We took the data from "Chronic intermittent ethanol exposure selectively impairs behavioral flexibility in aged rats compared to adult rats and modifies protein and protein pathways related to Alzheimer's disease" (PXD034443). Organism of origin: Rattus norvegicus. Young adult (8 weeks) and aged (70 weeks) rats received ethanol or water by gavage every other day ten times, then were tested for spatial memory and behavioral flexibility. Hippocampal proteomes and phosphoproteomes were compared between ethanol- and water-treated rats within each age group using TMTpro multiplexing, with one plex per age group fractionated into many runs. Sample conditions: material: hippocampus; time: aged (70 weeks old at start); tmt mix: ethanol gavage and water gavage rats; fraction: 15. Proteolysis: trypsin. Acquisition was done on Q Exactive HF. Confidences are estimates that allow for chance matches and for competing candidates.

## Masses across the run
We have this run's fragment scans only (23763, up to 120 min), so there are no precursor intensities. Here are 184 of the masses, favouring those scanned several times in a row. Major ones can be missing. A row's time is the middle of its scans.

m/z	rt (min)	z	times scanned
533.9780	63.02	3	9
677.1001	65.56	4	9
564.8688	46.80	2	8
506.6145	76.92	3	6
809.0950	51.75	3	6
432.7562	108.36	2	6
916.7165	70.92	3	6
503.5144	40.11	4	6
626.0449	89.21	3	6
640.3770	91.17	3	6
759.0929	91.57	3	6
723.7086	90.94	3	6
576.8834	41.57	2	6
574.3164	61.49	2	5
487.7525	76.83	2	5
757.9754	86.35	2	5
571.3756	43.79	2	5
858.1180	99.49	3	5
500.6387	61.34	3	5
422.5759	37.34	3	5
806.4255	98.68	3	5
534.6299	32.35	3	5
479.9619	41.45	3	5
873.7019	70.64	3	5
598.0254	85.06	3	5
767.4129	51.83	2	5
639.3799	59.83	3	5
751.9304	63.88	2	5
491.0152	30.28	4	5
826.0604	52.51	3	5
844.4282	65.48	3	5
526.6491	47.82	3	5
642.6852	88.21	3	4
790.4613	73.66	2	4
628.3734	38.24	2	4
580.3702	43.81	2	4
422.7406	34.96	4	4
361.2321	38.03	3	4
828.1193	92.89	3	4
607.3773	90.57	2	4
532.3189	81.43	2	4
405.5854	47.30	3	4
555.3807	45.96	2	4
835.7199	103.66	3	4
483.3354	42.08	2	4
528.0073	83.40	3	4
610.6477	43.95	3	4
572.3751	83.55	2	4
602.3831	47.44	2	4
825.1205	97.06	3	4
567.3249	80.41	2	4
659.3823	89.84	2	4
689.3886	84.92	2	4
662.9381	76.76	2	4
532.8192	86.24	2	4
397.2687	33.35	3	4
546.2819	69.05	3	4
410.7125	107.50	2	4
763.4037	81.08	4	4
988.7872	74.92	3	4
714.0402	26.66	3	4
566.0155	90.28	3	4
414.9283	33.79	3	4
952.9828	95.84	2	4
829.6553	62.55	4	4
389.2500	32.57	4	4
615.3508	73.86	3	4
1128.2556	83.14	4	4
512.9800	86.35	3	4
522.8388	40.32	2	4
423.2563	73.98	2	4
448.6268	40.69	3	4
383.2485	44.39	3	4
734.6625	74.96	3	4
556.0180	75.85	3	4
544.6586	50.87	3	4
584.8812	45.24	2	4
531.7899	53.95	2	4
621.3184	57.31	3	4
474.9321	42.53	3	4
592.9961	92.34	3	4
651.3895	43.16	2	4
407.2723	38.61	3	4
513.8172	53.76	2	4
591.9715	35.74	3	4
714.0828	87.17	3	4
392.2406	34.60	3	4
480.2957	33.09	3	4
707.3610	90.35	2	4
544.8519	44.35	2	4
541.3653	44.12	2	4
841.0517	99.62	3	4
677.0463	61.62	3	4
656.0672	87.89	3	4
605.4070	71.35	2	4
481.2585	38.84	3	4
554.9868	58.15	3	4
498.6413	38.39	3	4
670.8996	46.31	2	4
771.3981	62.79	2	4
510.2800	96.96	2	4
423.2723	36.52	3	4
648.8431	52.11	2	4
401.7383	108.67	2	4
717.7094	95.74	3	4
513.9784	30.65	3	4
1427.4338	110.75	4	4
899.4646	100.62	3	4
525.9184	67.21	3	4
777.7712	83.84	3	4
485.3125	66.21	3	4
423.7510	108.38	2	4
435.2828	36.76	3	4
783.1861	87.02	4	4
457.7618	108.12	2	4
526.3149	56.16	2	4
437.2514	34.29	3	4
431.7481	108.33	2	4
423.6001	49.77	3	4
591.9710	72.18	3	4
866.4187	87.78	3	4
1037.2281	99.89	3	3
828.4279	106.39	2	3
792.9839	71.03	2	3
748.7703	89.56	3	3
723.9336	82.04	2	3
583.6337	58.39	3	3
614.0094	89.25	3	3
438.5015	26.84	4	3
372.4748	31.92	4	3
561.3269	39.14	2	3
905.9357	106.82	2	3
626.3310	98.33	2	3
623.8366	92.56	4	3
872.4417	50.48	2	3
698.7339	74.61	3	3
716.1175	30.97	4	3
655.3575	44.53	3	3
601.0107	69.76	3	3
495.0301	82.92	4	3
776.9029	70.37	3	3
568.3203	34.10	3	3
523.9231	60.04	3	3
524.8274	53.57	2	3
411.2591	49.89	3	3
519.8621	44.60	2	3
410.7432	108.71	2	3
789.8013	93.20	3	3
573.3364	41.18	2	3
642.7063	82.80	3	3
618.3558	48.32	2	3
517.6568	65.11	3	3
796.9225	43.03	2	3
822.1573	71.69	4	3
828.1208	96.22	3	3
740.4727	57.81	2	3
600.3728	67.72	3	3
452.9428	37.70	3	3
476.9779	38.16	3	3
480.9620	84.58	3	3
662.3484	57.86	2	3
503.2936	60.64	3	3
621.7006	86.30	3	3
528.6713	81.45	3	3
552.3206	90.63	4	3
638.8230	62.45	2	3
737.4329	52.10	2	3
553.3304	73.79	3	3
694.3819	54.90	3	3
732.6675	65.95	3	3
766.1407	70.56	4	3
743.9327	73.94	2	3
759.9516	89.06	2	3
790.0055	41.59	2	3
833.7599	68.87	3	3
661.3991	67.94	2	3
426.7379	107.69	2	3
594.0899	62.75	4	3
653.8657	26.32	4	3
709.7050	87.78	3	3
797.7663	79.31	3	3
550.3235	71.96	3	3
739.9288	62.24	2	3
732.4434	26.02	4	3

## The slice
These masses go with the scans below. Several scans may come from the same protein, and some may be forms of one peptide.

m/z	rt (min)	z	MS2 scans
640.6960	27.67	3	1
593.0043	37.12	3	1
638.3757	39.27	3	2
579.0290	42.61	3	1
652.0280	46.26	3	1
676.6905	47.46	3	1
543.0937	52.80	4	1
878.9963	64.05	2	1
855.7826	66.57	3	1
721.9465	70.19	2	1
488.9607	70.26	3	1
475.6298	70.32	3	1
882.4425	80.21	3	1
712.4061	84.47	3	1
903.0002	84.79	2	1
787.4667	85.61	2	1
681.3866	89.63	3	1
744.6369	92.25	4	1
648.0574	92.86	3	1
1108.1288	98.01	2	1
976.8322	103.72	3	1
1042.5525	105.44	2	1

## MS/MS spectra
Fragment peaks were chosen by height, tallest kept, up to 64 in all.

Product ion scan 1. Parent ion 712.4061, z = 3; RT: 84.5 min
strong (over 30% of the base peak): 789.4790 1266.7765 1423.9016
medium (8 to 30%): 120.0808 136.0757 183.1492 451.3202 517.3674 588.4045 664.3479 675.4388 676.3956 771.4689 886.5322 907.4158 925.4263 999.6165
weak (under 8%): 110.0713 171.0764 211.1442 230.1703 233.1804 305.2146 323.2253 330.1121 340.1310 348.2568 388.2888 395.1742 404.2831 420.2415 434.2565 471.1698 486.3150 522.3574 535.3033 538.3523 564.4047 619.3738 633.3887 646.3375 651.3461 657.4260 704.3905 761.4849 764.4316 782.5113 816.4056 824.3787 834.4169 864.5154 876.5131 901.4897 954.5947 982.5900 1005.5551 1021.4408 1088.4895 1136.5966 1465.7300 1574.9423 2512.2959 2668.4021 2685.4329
Ions assigned: none
First choice: no peptide assigned

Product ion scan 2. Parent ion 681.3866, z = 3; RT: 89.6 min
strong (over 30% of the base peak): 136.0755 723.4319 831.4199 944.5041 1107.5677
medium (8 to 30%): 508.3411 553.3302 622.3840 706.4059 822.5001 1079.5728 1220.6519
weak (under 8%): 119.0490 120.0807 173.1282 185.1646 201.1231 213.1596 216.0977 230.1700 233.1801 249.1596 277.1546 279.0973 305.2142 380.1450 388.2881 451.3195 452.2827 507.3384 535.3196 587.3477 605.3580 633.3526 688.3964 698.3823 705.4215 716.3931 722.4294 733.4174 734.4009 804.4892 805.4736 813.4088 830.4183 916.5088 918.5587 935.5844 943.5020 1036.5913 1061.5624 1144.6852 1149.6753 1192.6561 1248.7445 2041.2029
Ions assigned: 451.3195 (y1) | 508.3411 (y2) | 622.3840 (y3) | 723.4319 (y4) | 822.5001 (y5) | 935.5844 (y6) | 452.2827 (b1) | 553.3302 (b2) | 716.3931 (b3) | 831.4199 (b4) | 944.5041 (b5) | 1107.5677 (b6) | 1220.6519 (b7) | 605.3580 (y3-NH3) | 705.4215 (y4-H2O) | 706.4059 (y4-NH3) | 804.4892 (y5-H2O) | 805.4736 (y5-NH3) | 918.5587 (y6-NH3) | 535.3196 (b2-H2O) | 698.3823 (b3-H2O) | 813.4088 (b4-H2O) | 688.3964 (a3) | 916.5088 (a5) | 1079.5728 (a6) | 1192.6561 (a7) | 173.1282 (int(VT-CO)) | 185.1646 (int(LV-CO)) | 201.1231 (int(VT)) | 213.1596 (int(LV)) | 216.0977 (int(TN)) | 249.1596 (int(LY-CO)) | 277.1546 (int(LY)) | 279.0973 (int(YD)) | 380.1450 (int(TYD)) | 120.0807 (imm F) | 136.0755 (imm Y) | 305.2142 (intact tag)
First choice: (+304.21)-FTYDLYLVTNGK(+304.21)
Assignment confidence: 99%
Protein: Glutamate receptor ionotropic, NMDA 2A (Grin2a, Q00959) (or a close relative)

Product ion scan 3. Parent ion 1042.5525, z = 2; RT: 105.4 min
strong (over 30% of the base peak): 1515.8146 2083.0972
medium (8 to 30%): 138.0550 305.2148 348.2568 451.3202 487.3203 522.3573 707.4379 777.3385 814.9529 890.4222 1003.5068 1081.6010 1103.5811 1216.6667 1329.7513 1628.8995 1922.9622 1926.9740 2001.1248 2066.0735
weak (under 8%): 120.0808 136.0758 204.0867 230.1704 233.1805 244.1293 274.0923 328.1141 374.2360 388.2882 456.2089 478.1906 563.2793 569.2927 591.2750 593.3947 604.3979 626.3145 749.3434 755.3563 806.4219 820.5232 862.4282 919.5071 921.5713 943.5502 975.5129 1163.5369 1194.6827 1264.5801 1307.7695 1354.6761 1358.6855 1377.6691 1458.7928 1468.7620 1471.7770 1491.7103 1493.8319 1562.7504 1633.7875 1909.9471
Ions assigned: none
First choice: unidentified

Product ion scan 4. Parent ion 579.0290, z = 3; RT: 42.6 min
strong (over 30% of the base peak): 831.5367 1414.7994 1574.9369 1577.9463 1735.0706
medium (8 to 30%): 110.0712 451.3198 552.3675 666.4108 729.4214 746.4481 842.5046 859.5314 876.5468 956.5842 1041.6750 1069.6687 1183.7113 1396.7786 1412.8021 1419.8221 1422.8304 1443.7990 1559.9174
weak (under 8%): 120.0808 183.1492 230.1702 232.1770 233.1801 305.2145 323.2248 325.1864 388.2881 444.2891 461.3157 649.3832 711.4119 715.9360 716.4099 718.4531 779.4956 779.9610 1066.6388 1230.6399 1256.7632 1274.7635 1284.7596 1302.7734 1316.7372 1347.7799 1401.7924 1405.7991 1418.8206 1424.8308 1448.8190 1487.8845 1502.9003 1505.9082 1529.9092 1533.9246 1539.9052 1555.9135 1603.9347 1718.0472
Ions assigned: 451.3198 (y1) | 552.3675 (y2) | 666.4108 (y3) | 779.4956 (y4) | 876.5468 (y5) | 1274.7635 (y9) | 461.3157 (b1) | 746.4481 (b4) | 859.5314 (b5) | 956.5842 (b6) | 1069.6687 (b7) | 1183.7113 (b8) | 1284.7596 (b9) | 649.3832 (y3-NH3) | 1256.7632 (y9-H2O) | 729.4214 (b4-NH3) | 842.5046 (b5-NH3) | 718.4531 (a4) | 831.5367 (a5) | 1041.6750 (a7) | 1735.0706 (p) | 325.1864 (int(PLN)) | 305.2145 (intact tag)
First choice: (+304.21)-RPTSLPLNTK(+304.21)
Assignment confidence: 99%
Protein: receptor protein serine/threonine kinase (Bmpr2, F1LQC5)

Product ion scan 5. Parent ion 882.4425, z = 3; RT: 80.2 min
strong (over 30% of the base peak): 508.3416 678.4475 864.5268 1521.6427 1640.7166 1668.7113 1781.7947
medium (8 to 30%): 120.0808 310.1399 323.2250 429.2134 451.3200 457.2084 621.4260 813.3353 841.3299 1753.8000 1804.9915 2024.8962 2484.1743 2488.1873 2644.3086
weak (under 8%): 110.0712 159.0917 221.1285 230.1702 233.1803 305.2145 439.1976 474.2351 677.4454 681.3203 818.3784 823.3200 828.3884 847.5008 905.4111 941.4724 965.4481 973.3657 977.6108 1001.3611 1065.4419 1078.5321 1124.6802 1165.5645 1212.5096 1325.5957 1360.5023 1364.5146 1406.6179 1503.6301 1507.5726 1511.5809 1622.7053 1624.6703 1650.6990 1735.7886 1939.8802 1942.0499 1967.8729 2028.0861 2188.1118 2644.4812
Ions assigned: 451.3200 (y1) | 508.3416 (y2) | 621.4260 (y3) | 678.4475 (y4) | 864.5268 (y5) | 977.6108 (y6) | 1124.6802 (y7) | 1406.6179 (b9) | 1521.6427 (b10) | 1668.7113 (b11) | 1781.7947 (b12) | 1967.8729 (b13) | 2024.8962 (b14) | 847.5008 (y5-NH3) | 1503.6301 (b10-H2O) | 1650.6990 (b11-H2O) | 1640.7166 (a11) | 1753.8000 (a12) | 1939.8802 (a13) | 110.0712 (imm H) | 120.0808 (imm F) | 159.0917 (imm W) | 305.2145 (intact tag)
First choice: (+304.21)-Q(-17.03)PTFC(+57.02)SHC(+57.02)TDFIWGIGK(+304.21)
Assignment confidence: 65%
Protein: Protein kinase C gamma type (Prkcg, P63319), if the peptide is right

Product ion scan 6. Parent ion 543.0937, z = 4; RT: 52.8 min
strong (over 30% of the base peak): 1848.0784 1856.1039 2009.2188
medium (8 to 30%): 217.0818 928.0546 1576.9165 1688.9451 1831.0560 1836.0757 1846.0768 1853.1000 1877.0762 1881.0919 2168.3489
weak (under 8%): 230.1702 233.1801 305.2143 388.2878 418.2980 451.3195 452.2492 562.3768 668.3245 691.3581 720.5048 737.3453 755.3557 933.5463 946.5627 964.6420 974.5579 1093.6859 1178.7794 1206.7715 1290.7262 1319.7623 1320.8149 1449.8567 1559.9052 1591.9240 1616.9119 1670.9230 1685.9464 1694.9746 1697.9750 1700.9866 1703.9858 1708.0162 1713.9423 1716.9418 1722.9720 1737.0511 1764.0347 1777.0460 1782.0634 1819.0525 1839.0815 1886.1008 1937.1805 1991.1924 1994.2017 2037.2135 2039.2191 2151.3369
Ions assigned: 451.3195 (y1) | 720.5048 (y3) | 1319.7623 (y8) | 418.2980 (b1) | 964.6420 (b3) | 1093.6859 (b4) | 1206.7715 (b5) | 1320.8149 (b6) | 1449.8567 (b7) | 946.5627 (y5-NH3) | 1178.7794 (a5) | 305.2143 (intact tag)
First choice: (+304.21)-LK(+304.21)NELNELRK(+304.21)
Assignment confidence: 90%
Protein: Unconventional myosin-Va (Myo5a, Q9QYF3)

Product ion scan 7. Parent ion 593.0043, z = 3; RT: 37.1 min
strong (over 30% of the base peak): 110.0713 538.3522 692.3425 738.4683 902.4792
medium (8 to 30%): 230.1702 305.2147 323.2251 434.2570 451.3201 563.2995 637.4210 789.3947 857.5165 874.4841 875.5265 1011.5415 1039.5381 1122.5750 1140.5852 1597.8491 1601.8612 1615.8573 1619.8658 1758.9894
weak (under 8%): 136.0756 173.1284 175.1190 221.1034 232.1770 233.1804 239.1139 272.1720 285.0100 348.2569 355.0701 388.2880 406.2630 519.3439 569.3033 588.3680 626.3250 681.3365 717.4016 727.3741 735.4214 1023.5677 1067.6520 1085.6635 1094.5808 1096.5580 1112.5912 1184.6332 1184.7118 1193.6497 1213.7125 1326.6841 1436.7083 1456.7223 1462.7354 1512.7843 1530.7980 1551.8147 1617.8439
Ions assigned: 451.3201 (y1) | 538.3522 (y2) | 637.4210 (y3) | 738.4683 (y4) | 875.5265 (y5) | 1085.6635 (y7) | 434.2570 (b1) | 563.2995 (b2) | 692.3425 (b3) | 789.3947 (b4) | 902.4792 (b5) | 1039.5381 (b6) | 1140.5852 (b7) | 1326.6841 (b9) | 857.5165 (y5-H2O) | 1067.6520 (y7-H2O) | 1122.5750 (b7-H2O) | 406.2630 (a1) | 874.4841 (a5) | 1011.5415 (a6) | 1112.5912 (a7) | 221.1034 (int(HT-H2O)) | 239.1139 (int(HT)) | 110.0713 (imm H) | 305.2147 (intact tag)
First choice: (+304.21)-EEEPLHTVSK(+304.21)
Assignment confidence: 99%
Protein: PAN2-PAN3 deadenylation complex catalytic subunit Pan2 (Pan2, Q6IE70)

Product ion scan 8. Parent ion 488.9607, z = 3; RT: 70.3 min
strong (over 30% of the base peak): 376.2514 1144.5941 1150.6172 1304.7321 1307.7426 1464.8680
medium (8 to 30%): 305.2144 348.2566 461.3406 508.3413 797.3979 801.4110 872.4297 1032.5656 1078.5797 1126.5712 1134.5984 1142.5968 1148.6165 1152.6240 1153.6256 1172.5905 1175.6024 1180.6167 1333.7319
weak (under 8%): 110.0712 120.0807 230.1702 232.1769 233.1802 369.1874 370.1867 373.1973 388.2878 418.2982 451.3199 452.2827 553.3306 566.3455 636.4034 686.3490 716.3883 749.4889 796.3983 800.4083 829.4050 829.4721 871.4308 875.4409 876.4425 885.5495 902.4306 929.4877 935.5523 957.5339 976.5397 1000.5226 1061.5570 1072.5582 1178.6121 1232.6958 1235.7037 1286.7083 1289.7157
Ions assigned: 451.3199 (y1) | 508.3413 (y2) | 716.3883 (y4) | 829.4721 (y5) | 976.5397 (y6) | 376.2514 (b1) | 636.4034 (b3) | 749.4889 (b4) | 957.5339 (b6) | 348.2566 (a1) | 461.3406 (a2) | 1464.8680 (p) | 120.0807 (imm F) | 305.2144 (intact tag)
First choice: (+304.21)-AIFLADGK(+304.21), carrying a sodium ion in place of a proton (+21.982 Da) at an undetermined site
Assignment confidence: 90%
Protein: Coronin (Coro1b, G3V940)

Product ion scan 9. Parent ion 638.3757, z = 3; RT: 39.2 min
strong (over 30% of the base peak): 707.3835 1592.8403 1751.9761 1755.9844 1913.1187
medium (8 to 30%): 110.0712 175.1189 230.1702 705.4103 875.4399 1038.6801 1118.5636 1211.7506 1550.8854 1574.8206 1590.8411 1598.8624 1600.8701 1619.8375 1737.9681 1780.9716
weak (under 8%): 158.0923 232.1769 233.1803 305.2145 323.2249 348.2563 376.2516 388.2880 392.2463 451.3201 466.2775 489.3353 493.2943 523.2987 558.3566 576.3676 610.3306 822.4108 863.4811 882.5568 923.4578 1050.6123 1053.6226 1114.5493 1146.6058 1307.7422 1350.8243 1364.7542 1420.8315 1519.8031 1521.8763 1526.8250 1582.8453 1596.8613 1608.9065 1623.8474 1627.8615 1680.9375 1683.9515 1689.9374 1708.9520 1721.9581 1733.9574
Ions assigned: 175.1189 (y1) | 875.4399 (y8) | 1307.7422 (y9) | 1420.8315 (y10) | 1521.8763 (y11) | 392.2463 (b1) | 493.2943 (b2) | 1038.6801 (b4) | 1350.8243 (b7) | 158.0923 (y1-NH3) | 1550.8854 (b9-H2O) | 1913.1187 (p) | 305.2145 (intact tag)
First choice: (+304.21)-STIK(+304.21)PSQMSVAR
Assignment confidence: 90%
Protein: PAN2-PAN3 deadenylation complex catalytic subunit Pan2 (Pan2, Q6IE70)

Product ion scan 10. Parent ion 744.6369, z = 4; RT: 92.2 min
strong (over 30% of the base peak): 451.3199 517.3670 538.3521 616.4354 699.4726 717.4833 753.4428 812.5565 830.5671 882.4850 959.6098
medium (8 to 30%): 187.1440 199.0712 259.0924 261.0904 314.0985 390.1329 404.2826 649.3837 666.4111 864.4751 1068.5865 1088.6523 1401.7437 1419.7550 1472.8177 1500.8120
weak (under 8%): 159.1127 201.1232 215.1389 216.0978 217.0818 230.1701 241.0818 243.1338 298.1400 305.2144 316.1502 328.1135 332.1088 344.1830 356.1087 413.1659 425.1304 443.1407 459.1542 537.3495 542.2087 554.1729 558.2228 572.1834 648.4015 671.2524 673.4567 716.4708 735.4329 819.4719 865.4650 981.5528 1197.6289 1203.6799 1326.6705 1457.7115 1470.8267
Ions assigned: 451.3199 (y1) | 538.3521 (y2) | 666.4111 (y3) | 753.4428 (y4) | 882.4850 (y5) | 981.5528 (y6) | 1068.5865 (y7) | 1197.6289 (y8) | 1326.6705 (y9) | 1457.7115 (y10) | 404.2826 (b1) | 517.3670 (b2) | 616.4354 (b3) | 717.4833 (b4) | 830.5671 (b5) | 959.6098 (b6) | 1088.6523 (b7) | 1203.6799 (b8) | 1419.7550 (b10) | 648.4015 (y3-H2O) | 649.3837 (y3-NH3) | 735.4329 (y4-H2O) | 864.4751 (y5-H2O) | 865.4650 (y5-NH3) | 699.4726 (b4-H2O) | 812.5565 (b5-H2O) | 1401.7437 (b10-H2O) | 1500.8120 (b11-H2O) | 187.1440 (int(TI-CO)) | 199.0712 (int(DT-H2O)) | 201.1232 (int(VT)) | 215.1389 (int(TI)) | 216.0978 (int(SQ)) | 217.0818 (int(DT)) | 241.0818 (int(EE-H2O)) | 243.1338 (int(IE)) | 259.0924 (int(EE)) | 261.0904 (int(ME)) | 298.1400 (int(DTV-H2O)) | 314.0985 (int(DDT-H2O)) | 316.1502 (int(DTV)) | 332.1088 (int(DDT)) | 344.1830 (int(TIE)) | 390.1329 (int(MEE)) | 305.2144 (intact tag)
First choice: (+304.21)-VLVTIEEDDTVMEESVESQSK(+304.21)
Assignment confidence: 99%
Protein: N-acetylneuraminic acid synthase (Sialic acid synthase) (Predicted), isoform CRA_b (Nans_predicted, A6IJC3)

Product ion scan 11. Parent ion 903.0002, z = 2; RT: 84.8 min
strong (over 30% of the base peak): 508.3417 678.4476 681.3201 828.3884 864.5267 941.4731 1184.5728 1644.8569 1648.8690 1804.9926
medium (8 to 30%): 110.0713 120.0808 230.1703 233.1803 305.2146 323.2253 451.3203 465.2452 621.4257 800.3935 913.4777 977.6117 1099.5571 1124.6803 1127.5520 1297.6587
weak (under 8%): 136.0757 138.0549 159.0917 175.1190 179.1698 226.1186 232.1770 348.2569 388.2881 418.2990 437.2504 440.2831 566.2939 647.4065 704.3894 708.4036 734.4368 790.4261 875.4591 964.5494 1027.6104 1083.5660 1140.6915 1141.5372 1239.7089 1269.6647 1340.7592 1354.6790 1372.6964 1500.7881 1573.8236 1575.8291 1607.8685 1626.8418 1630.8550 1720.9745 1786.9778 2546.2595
Ions assigned: 451.3203 (y1) | 508.3417 (y2) | 621.4257 (y3) | 678.4476 (y4) | 864.5267 (y5) | 977.6117 (y6) | 1124.6803 (y7) | 1239.7089 (y8) | 1340.7592 (y9) | 465.2452 (b1) | 566.2939 (b2) | 681.3201 (b3) | 828.3884 (b4) | 941.4731 (b5) | 1127.5520 (b6) | 1184.5728 (b7) | 1297.6587 (b8) | 1354.6790 (b9) | 437.2504 (a1) | 800.3935 (a4) | 913.4777 (a5) | 1099.5571 (a6) | 1269.6647 (a8) | 1804.9926 (p) | 120.0808 (imm F) | 159.0917 (imm W) | 305.2146 (intact tag)
First choice: (+304.21)-C(+57.02)TDFIWGIGK(+304.21)
Assignment confidence: 99%
Protein: Protein kinase C gamma type (Prkcg, P63319)

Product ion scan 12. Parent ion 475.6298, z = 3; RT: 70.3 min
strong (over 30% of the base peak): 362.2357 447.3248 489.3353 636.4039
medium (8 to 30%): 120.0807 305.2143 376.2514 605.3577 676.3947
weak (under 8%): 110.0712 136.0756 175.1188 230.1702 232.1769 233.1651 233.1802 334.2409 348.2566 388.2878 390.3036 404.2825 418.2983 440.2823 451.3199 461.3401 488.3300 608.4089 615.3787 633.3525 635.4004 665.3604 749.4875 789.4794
Against scan 8, the neutral mass is about 39.99 Da lighter. Shared peaks include that scan's b1, b3, b4 and y1. Shifted by that mass: scan 8's y4 to 676.3947, y5 to 789.4794.
Ions assigned: 451.3199 (y1) | 605.3577 (y3) | 676.3947 (y4) | 789.4794 (y5) | 376.2514 (b1) | 489.3353 (b2) | 636.4039 (b3) | 749.4875 (b4) | 348.2566 (a1) | 461.3401 (a2) | 608.4089 (a3) | 120.0807 (imm F) | 305.2143 (intact tag)
First choice: (+304.21)-AIFLAD(-18.01)GK(+304.21)
Assignment confidence: 90%
Protein: Coronin (Coro1b, G3V940)

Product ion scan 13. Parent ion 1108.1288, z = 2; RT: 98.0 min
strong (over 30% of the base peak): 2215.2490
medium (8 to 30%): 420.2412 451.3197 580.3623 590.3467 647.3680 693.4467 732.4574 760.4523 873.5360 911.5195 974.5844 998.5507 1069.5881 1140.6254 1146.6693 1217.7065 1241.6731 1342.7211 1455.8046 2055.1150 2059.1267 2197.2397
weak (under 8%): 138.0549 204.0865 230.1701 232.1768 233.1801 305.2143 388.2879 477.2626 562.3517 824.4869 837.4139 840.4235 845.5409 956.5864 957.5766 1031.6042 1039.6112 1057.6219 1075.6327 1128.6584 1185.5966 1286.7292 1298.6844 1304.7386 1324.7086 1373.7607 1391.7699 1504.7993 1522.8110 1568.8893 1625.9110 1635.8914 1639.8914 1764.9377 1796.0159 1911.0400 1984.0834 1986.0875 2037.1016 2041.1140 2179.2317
Ions assigned: 451.3197 (y1) | 580.3623 (y2) | 693.4467 (y3) | 824.4869 (y4) | 911.5195 (y5) | 998.5507 (y6) | 1069.5881 (y7) | 1140.6254 (y8) | 1241.6731 (y9) | 1342.7211 (y10) | 1455.8046 (y11) | 1568.8893 (y12) | 1625.9110 (y13) | 1796.0159 (y15) | 420.2412 (b1) | 477.2626 (b2) | 590.3467 (b3) | 647.3680 (b4) | 760.4523 (b5) | 873.5360 (b6) | 974.5844 (b7) | 1075.6327 (b8) | 1146.6693 (b9) | 1217.7065 (b10) | 1304.7386 (b11) | 1391.7699 (b12) | 1522.8110 (b13) | 1635.8914 (b14) | 1764.9377 (b15) | 1324.7086 (y10-H2O) | 1057.6219 (b8-H2O) | 1128.6584 (b9-H2O) | 1286.7292 (b11-H2O) | 1373.7607 (b12-H2O) | 1504.7993 (b13-H2O) | 562.3517 (a3) | 732.4574 (a5) | 845.5409 (a6) | 2215.2490 (p) | 305.2143 (intact tag)
First choice: (+304.21)-DGLGILTTAASSMLEK(+304.21)
Assignment confidence: 99%
Protein: Glutamate receptor ionotropic, NMDA 2A (Grin2a, Q00959)

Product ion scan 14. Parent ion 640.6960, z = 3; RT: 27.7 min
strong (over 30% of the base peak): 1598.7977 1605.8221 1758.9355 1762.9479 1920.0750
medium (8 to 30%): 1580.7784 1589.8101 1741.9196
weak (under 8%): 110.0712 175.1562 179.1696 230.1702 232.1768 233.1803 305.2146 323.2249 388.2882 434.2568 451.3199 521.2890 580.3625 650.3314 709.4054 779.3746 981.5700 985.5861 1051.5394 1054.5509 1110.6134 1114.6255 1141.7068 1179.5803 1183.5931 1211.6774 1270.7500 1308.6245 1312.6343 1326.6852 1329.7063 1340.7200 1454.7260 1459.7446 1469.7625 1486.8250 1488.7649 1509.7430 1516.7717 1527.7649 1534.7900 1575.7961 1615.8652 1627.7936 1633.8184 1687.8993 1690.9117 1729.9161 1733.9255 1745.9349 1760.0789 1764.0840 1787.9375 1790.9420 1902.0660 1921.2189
Ions assigned: 451.3199 (y1) | 580.3625 (y2) | 709.4054 (y3) | 1141.7068 (y4) | 1270.7500 (y5) | 1486.8250 (y7) | 434.2568 (b1) | 521.2890 (b2) | 650.3314 (b3) | 779.3746 (b4) | 1211.6774 (b5) | 1340.7200 (b6) | 1469.7625 (b7) | 1920.0750 (p) | 305.2146 (intact tag)
First choice: (+304.21)-ESEEK(+304.21)EEK(+304.21)
Assignment confidence: 90%
Protein: Pinin (Pnn, D3ZAY8)

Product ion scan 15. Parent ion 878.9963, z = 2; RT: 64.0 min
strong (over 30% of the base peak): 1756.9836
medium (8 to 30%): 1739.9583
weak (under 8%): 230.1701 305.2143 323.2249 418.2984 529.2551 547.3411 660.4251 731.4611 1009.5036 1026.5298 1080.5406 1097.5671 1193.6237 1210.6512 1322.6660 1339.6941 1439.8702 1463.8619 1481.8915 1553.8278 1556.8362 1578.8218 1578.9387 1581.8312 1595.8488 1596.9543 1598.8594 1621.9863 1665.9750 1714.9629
Ions assigned: 529.2551 (y4) | 1026.5298 (y8) | 1097.5671 (y9) | 1210.6512 (y10) | 1339.6941 (y11) | 418.2984 (b1) | 547.3411 (b2) | 660.4251 (b3) | 731.4611 (b4) | 1481.8915 (b10) | 1578.9387 (b11) | 1009.5036 (y8-NH3) | 1080.5406 (y9-NH3) | 1193.6237 (y10-NH3) | 1322.6660 (y11-NH3) | 1756.9836 (p) | 305.2143 (intact tag)
First choice: (+304.21)-LEIAPPFRPRPC(+57.02)
Assignment confidence: 99%
Protein: Protein kinase C gamma type (Prkcg, P63319)

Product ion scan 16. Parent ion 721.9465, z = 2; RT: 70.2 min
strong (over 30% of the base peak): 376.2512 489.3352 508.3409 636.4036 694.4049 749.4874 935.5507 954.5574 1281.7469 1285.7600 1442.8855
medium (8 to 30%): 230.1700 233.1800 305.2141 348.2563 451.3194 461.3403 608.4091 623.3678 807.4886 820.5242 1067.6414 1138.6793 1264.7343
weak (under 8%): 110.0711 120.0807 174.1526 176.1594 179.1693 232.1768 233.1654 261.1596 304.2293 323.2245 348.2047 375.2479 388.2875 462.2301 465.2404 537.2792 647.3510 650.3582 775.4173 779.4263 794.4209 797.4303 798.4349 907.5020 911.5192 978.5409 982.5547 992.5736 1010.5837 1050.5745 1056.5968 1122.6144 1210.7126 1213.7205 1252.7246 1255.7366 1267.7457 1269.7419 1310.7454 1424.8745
Compared with scan 12, the neutral mass is about 18.01 Da heavier. Recurring here: that scan's b1, b2, b3, b4 and y1. Moved by the same mass: that scan's y3 to 623.3678, y4 to 694.4049, y5 to 807.4886.
Ions assigned: 451.3194 (y1) | 508.3409 (y2) | 623.3678 (y3) | 694.4049 (y4) | 807.4886 (y5) | 954.5574 (y6) | 1067.6414 (y7) | 376.2512 (b1) | 489.3352 (b2) | 636.4036 (b3) | 749.4874 (b4) | 820.5242 (b5) | 935.5507 (b6) | 992.5736 (b7) | 348.2563 (a1) | 461.3403 (a2) | 608.4091 (a3) | 1442.8855 (p) | 233.1654 (int(IF-CO)) | 261.1596 (int(IF)) | 120.0807 (imm F) | 305.2141 (intact tag)
First choice: (+304.21)-AIFLADGK(+304.21)
Assignment confidence: 99%
Protein: Coronin (Coro1b, G3V940)

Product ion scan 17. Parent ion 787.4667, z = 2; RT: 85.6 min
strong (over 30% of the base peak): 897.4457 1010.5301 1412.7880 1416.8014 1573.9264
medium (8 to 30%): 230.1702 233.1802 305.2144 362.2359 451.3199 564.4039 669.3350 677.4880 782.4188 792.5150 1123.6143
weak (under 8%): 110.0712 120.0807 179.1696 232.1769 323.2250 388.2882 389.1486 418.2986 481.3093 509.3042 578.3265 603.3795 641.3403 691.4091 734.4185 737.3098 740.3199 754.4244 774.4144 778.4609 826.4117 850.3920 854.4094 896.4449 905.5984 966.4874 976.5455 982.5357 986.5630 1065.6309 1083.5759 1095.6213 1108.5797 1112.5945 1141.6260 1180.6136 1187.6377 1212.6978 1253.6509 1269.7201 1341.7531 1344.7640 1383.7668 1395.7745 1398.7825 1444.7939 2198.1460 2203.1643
Ions assigned: 451.3199 (y1) | 564.4039 (y2) | 677.4880 (y3) | 792.5150 (y4) | 905.5984 (y5) | 1065.6309 (y6) | 1212.6978 (y7) | 362.2359 (b1) | 509.3042 (b2) | 669.3350 (b3) | 782.4188 (b4) | 897.4457 (b5) | 1010.5301 (b6) | 1123.6143 (b7) | 481.3093 (a2) | 641.3403 (a3) | 754.4244 (a4) | 982.5357 (a6) | 1095.6213 (a7) | 778.4609 (p-H2O++) | 1573.9264 (p) | 389.1486 (int(C(+57.02)ID)) | 120.0807 (imm F) | 305.2144 (intact tag)
First choice: (+304.21)-GFC(+57.02)IDILK(+304.21)
Assignment confidence: 99%
Protein: Glutamate receptor ionotropic, NMDA 2A (Grin2a, Q00959) (or a close relative)

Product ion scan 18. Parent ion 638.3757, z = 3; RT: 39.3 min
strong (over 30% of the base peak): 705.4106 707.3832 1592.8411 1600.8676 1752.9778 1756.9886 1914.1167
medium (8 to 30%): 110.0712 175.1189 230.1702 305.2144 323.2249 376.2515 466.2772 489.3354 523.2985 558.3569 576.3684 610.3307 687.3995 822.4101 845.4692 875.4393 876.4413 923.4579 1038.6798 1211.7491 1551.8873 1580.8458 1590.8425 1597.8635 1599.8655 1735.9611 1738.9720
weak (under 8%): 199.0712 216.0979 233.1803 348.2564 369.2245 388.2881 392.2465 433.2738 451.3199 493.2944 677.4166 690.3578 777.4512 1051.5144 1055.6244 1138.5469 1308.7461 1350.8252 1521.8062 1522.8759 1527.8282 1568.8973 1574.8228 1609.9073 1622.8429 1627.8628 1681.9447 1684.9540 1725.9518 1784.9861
The same precursor as scan 9 and at about the same time. Recurring here: that scan's b1, b2, b4, b7, y1 and y8.
Ions assigned: 175.1189 (y1) | 875.4393 (y8) | 392.2465 (b1) | 493.2944 (b2) | 1038.6798 (b4) | 1350.8252 (b7) | 1568.8973 (b9) | 305.2144 (intact tag)
First choice: (+304.21)-STIK(+304.21)PSQMSVAR
Assignment confidence: 90%
Protein: PAN2-PAN3 deadenylation complex catalytic subunit Pan2 (Pan2, Q6IE70)

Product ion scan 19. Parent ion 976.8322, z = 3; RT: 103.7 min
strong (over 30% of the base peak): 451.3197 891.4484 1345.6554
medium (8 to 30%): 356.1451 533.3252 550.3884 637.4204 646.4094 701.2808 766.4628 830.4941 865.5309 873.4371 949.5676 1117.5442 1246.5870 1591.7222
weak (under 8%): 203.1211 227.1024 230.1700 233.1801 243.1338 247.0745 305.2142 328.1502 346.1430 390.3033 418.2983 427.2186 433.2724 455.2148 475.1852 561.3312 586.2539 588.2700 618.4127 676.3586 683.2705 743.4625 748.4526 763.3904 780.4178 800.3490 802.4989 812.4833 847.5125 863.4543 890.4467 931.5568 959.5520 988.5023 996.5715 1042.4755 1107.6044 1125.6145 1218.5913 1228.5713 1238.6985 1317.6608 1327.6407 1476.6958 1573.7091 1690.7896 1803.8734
Ions assigned: 451.3197 (y1) | 550.3884 (y2) | 637.4204 (y3) | 766.4628 (y4) | 865.5309 (y5) | 996.5715 (y6) | 1125.6145 (y7) | 1238.6985 (y8) | 433.2724 (b1) | 561.3312 (b2) | 676.3586 (b3) | 763.3904 (b4) | 891.4484 (b5) | 988.5023 (b6) | 1117.5442 (b7) | 1246.5870 (b8) | 1345.6554 (b9) | 1476.6958 (b10) | 1591.7222 (b11) | 1690.7896 (b12) | 1803.8734 (b13) | 748.4526 (y4-H2O) | 847.5125 (y5-H2O) | 1107.6044 (y7-H2O) | 873.4371 (b5-H2O) | 1228.5713 (b8-H2O) | 1327.6407 (b9-H2O) | 1573.7091 (b11-H2O) | 863.4543 (a5) | 1218.5913 (a8) | 1317.6608 (a9) | 227.1024 (int(PE)) | 243.1338 (int(LE)) | 247.0745 (int(MD)) | 346.1430 (int(VMD)) | 356.1451 (int(PEE)) | 455.2148 (int(PEEV)) | 475.1852 (int(EVMD)) | 586.2539 (int(PEEVM)) | 701.2808 (int(PEEVMD)) | 305.2142 (intact tag)
First choice: (+304.21)-QQDSQPEEVMDVLEMVESVK(+304.21)
Assignment confidence: 99%
Protein: Pinin (Pnn, D3ZAY8)

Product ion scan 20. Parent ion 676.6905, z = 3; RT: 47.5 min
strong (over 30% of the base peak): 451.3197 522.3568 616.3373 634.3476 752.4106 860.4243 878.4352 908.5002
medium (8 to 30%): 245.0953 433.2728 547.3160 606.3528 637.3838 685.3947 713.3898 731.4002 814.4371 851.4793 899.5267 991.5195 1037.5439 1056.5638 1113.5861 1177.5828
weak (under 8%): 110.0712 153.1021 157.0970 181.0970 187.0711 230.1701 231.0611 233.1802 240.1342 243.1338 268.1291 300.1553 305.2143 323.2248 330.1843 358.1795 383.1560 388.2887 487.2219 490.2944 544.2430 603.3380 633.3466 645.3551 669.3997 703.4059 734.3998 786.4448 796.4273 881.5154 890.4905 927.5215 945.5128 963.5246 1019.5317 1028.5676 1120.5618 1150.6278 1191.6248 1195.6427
Ions assigned: 451.3197 (y1) | 522.3568 (y2) | 637.3838 (y3) | 752.4106 (y4) | 851.4793 (y5) | 908.5002 (y6) | 1037.5439 (y7) | 1150.6278 (y8) | 433.2728 (b1) | 490.2944 (b2) | 547.3160 (b3) | 634.3476 (b4) | 731.4002 (b5) | 878.4352 (b6) | 991.5195 (b7) | 1120.5618 (b8) | 1177.5828 (b9) | 734.3998 (y4-H2O) | 890.4905 (y6-H2O) | 1019.5317 (y7-H2O) | 616.3373 (b4-H2O) | 713.3898 (b5-H2O) | 814.4371 (b6-CH4SO) | 860.4243 (b6-H2O) | 927.5215 (b7-CH4SO) | 1056.5638 (b8-CH4SO) | 1113.5861 (b9-CH4SO) | 606.3528 (a4) | 703.4059 (a5) | 963.5246 (a7) | 157.0970 (int(GV)) | 187.0711 (int(EG)) | 231.0611 (int(DD)) | 243.1338 (int(IE)) | 245.0953 (int(PM(+15.99))) | 300.1553 (int(IEG)) | 358.1795 (int(PM(+15.99)I)) | 487.2219 (int(PM(+15.99)IE)) | 544.2430 (int(PM(+15.99)IEG)) | 305.2143 (intact tag)
First choice: (+304.21)-QGGSPM(+15.99)IEGVDDAK(+304.21)
Assignment confidence: 99%
Protein: Unconventional myosin-Va (Myo5a, Q9QYF3)

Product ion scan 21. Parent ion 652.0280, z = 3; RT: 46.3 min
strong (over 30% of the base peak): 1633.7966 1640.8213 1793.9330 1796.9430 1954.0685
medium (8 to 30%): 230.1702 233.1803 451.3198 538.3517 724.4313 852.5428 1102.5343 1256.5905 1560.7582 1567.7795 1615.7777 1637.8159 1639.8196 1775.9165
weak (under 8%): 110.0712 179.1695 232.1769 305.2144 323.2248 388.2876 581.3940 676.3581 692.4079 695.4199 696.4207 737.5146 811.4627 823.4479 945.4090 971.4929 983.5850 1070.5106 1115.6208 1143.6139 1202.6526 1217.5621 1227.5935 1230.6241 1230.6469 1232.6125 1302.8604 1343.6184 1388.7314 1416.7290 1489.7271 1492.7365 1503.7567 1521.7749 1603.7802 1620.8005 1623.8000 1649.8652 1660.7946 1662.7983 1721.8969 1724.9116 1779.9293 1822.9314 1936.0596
Ions assigned: 451.3198 (y1) | 538.3517 (y2) | 724.4313 (y3) | 811.4627 (y4) | 971.4929 (y5) | 1102.5343 (y6) | 1217.5621 (y7) | 737.5146 (b1) | 852.5428 (b2) | 983.5850 (b3) | 1143.6139 (b4) | 1230.6469 (b5) | 1416.7290 (b6) | 1503.7567 (b7) | 1115.6208 (a4) | 1202.6526 (a5) | 1388.7314 (a6) | 1954.0685 (p) | 305.2144 (intact tag)
First choice: (+304.21)-K(+304.21)DMC(+57.02)SWSK(+304.21)
Assignment confidence: 99%
Protein: Unconventional myosin-Va (Myo5a, Q9QYF3)

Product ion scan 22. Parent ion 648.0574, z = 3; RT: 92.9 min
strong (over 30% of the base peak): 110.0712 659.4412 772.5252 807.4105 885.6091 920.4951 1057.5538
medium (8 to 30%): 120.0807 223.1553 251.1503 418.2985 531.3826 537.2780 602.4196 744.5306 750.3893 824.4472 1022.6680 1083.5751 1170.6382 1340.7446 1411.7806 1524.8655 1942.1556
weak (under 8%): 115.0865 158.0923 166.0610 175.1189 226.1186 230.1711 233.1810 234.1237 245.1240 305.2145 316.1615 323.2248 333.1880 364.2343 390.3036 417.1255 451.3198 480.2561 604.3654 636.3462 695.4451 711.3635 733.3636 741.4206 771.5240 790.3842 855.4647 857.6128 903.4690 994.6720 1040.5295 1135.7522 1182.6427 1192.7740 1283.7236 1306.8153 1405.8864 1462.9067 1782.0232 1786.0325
Ions assigned: 175.1189 (y1) | 333.1880 (y3) | 480.2561 (y4) | 537.2780 (y5) | 636.3462 (y6) | 750.3893 (y7) | 807.4105 (y8) | 920.4951 (y9) | 1057.5538 (y10) | 1170.6382 (y11) | 1283.7236 (y12) | 1340.7446 (y13) | 1411.7806 (y14) | 1524.8655 (y15) | 418.2985 (b1) | 531.3826 (b2) | 602.4196 (b3) | 659.4412 (b4) | 772.5252 (b5) | 885.6091 (b6) | 1022.6680 (b7) | 1135.7522 (b8) | 1192.7740 (b9) | 1306.8153 (b10) | 1405.8864 (b11) | 1462.9067 (b12) | 158.0923 (y1-NH3) | 245.1240 (y2-NH3) | 316.1615 (y3-NH3) | 733.3636 (y7-NH3) | 790.3842 (y8-NH3) | 903.4690 (y9-NH3) | 1040.5295 (y10-NH3) | 390.3036 (a1) | 744.5306 (a5) | 857.6128 (a6) | 994.6720 (a7) | 1942.1556 (p) | 223.1553 (int(LH-CO)) | 251.1503 (int(LH)) | 364.2343 (int(ILH)) | 110.0712 (imm H) | 120.0807 (imm F) | 305.2145 (intact tag)
First choice: (+304.21)-ILAGILHLGNVGFASR
Assignment confidence: 99%
Protein: Unconventional myosin-Va (Myo5a, Q9QYF3)

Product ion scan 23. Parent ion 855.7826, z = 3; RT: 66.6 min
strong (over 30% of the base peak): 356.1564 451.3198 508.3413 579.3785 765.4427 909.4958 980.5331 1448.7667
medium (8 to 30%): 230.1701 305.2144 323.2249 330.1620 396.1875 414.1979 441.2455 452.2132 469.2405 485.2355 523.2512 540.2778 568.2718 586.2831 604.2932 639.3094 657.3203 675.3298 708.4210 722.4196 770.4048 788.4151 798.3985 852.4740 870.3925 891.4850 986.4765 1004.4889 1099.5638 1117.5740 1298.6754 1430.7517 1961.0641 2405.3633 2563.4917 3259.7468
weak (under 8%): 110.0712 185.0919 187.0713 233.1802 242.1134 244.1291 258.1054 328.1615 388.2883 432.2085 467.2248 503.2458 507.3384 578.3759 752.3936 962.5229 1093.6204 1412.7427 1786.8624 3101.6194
Ions assigned: 451.3198 (y1) | 508.3413 (y2) | 579.3785 (y3) | 708.4210 (y4) | 765.4427 (y5) | 852.4740 (y6) | 909.4958 (y7) | 980.5331 (y8) | 1093.6204 (y9) | 1448.7667 (y13) | 244.1291 (b3) | 432.2085 (b5) | 503.2458 (b6) | 604.2932 (b7) | 675.3298 (b8) | 788.4151 (b9) | 1004.4889 (b11) | 1117.5740 (b12) | 891.4850 (y7-H2O) | 962.5229 (y8-H2O) | 1430.7517 (y13-H2O) | 414.1979 (b5-H2O) | 485.2355 (b6-H2O) | 586.2831 (b7-H2O) | 657.3203 (b8-H2O) | 770.4048 (b9-H2O) | 986.4765 (b11-H2O) | 1099.5638 (b12-H2O) | 185.0919 (int(PS)) | 187.0713 (int(GE)) | 242.1134 (int(PSG)) | 356.1564 (int(PSGN)) | 469.2405 (int(PSGNL)) | 540.2778 (int(PSGNLA)) | 305.2144 (intact tag)
First choice: SGVSTATAITDIPSGNLAGSGEAGK(+304.21)
Assignment confidence: 99%
Protein: Coronin (Coro1b, G3V940)

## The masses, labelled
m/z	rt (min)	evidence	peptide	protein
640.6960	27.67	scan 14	(+304.21)-ESEEK(+304.21)EEK(+304.21)	Pnn
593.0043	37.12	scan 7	(+304.21)-EEEPLHTVSK(+304.21)	Pan2
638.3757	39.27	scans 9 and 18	(+304.21)-STIK(+304.21)PSQMSVAR	Pan2
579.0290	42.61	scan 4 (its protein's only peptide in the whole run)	(+304.21)-RPTSLPLNTK(+304.21)	Bmpr2 (rests on one peptide)
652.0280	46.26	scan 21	(+304.21)-K(+304.21)DMC(+57.02)SWSK(+304.21)	Myo5a
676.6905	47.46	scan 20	(+304.21)-QGGSPM(+15.99)IEGVDDAK(+304.21)	Myo5a
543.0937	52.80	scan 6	(+304.21)-LK(+304.21)NELNELRK(+304.21)	Myo5a
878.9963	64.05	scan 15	(+304.21)-LEIAPPFRPRPC(+57.02)	Prkcg
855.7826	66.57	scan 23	SGVSTATAITDIPSGNLAGSGEAGK(+304.21)	Coro1b
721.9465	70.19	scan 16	(+304.21)-AIFLADGK(+304.21)	Coro1b
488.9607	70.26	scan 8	(+304.21)-AIFLADGK(+304.21), carrying a sodium ion in place of a proton (+21.982 Da) at an undetermined site	Coro1b
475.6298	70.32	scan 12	(+304.21)-AIFLAD(-18.01)GK(+304.21)	Coro1b
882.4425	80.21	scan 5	(+304.21)-Q(-17.03)PTFC(+57.02)SHC(+57.02)TDFIWGIGK(+304.21) (uncertain)	Prkcg, if the peptide is right
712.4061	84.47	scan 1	unknown	-
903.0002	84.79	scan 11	(+304.21)-C(+57.02)TDFIWGIGK(+304.21)	Prkcg
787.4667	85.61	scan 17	(+304.21)-GFC(+57.02)IDILK(+304.21)	Grin2a (or a close relative)
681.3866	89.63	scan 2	(+304.21)-FTYDLYLVTNGK(+304.21)	Grin2a (or a close relative)
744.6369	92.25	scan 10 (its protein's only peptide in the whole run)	(+304.21)-VLVTIEEDDTVMEESVESQSK(+304.21)	N-acetylneuraminic acid synthase (Sialic acid synthase) (Predicted), isoform CRA_b (A6IJC3) (rests on one peptide)
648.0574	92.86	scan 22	(+304.21)-ILAGILHLGNVGFASR	Myo5a
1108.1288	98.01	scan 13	(+304.21)-DGLGILTTAASSMLEK(+304.21)	Grin2a
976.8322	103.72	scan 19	(+304.21)-QQDSQPEEVMDVLEMVESVK(+304.21)	Pnn
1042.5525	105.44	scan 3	unknown	-

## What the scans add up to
- Scans 2, 13 and 17: 3 peptides of Glutamate receptor ionotropic, NMDA 2A (Grin2a, Q00959). These scans cover residues 294-309, 458-465 and 473-484 of its 1464 residues. 2 of the peptides could also come from a close relative.
- Scans 6, 20, 21 and 22: 4 peptides of Unconventional myosin-Va (Myo5a, Q9QYF3). These scans cover residues 290-303, 328-343, 1218-1227 and 1681-1688 of its 1828 residues.
- Scans 7, 9 and 18: 2 peptides of PAN2-PAN3 deadenylation complex catalytic subunit Pan2 (Pan2, Q6IE70). These scans cover residues 479-488 and 998-1009 of its 1205 residues.
- Scans 8, 12, 16 and 23: 2 peptides of Coronin (Coro1b, G3V940). These scans cover residues 233-240 and 430-454 of its 491 residues.
- Scans 11 and 15: 2 peptides of Protein kinase C gamma type (Prkcg, P63319). These scans cover residues 52-61 and 625-636 of its 697 residues. Scan 5 may belong here too.
- Scans 14 and 19: 2 peptides of Pinin (Pnn, D3ZAY8). These scans cover residues 377-396 and 456-463 of its 729 residues.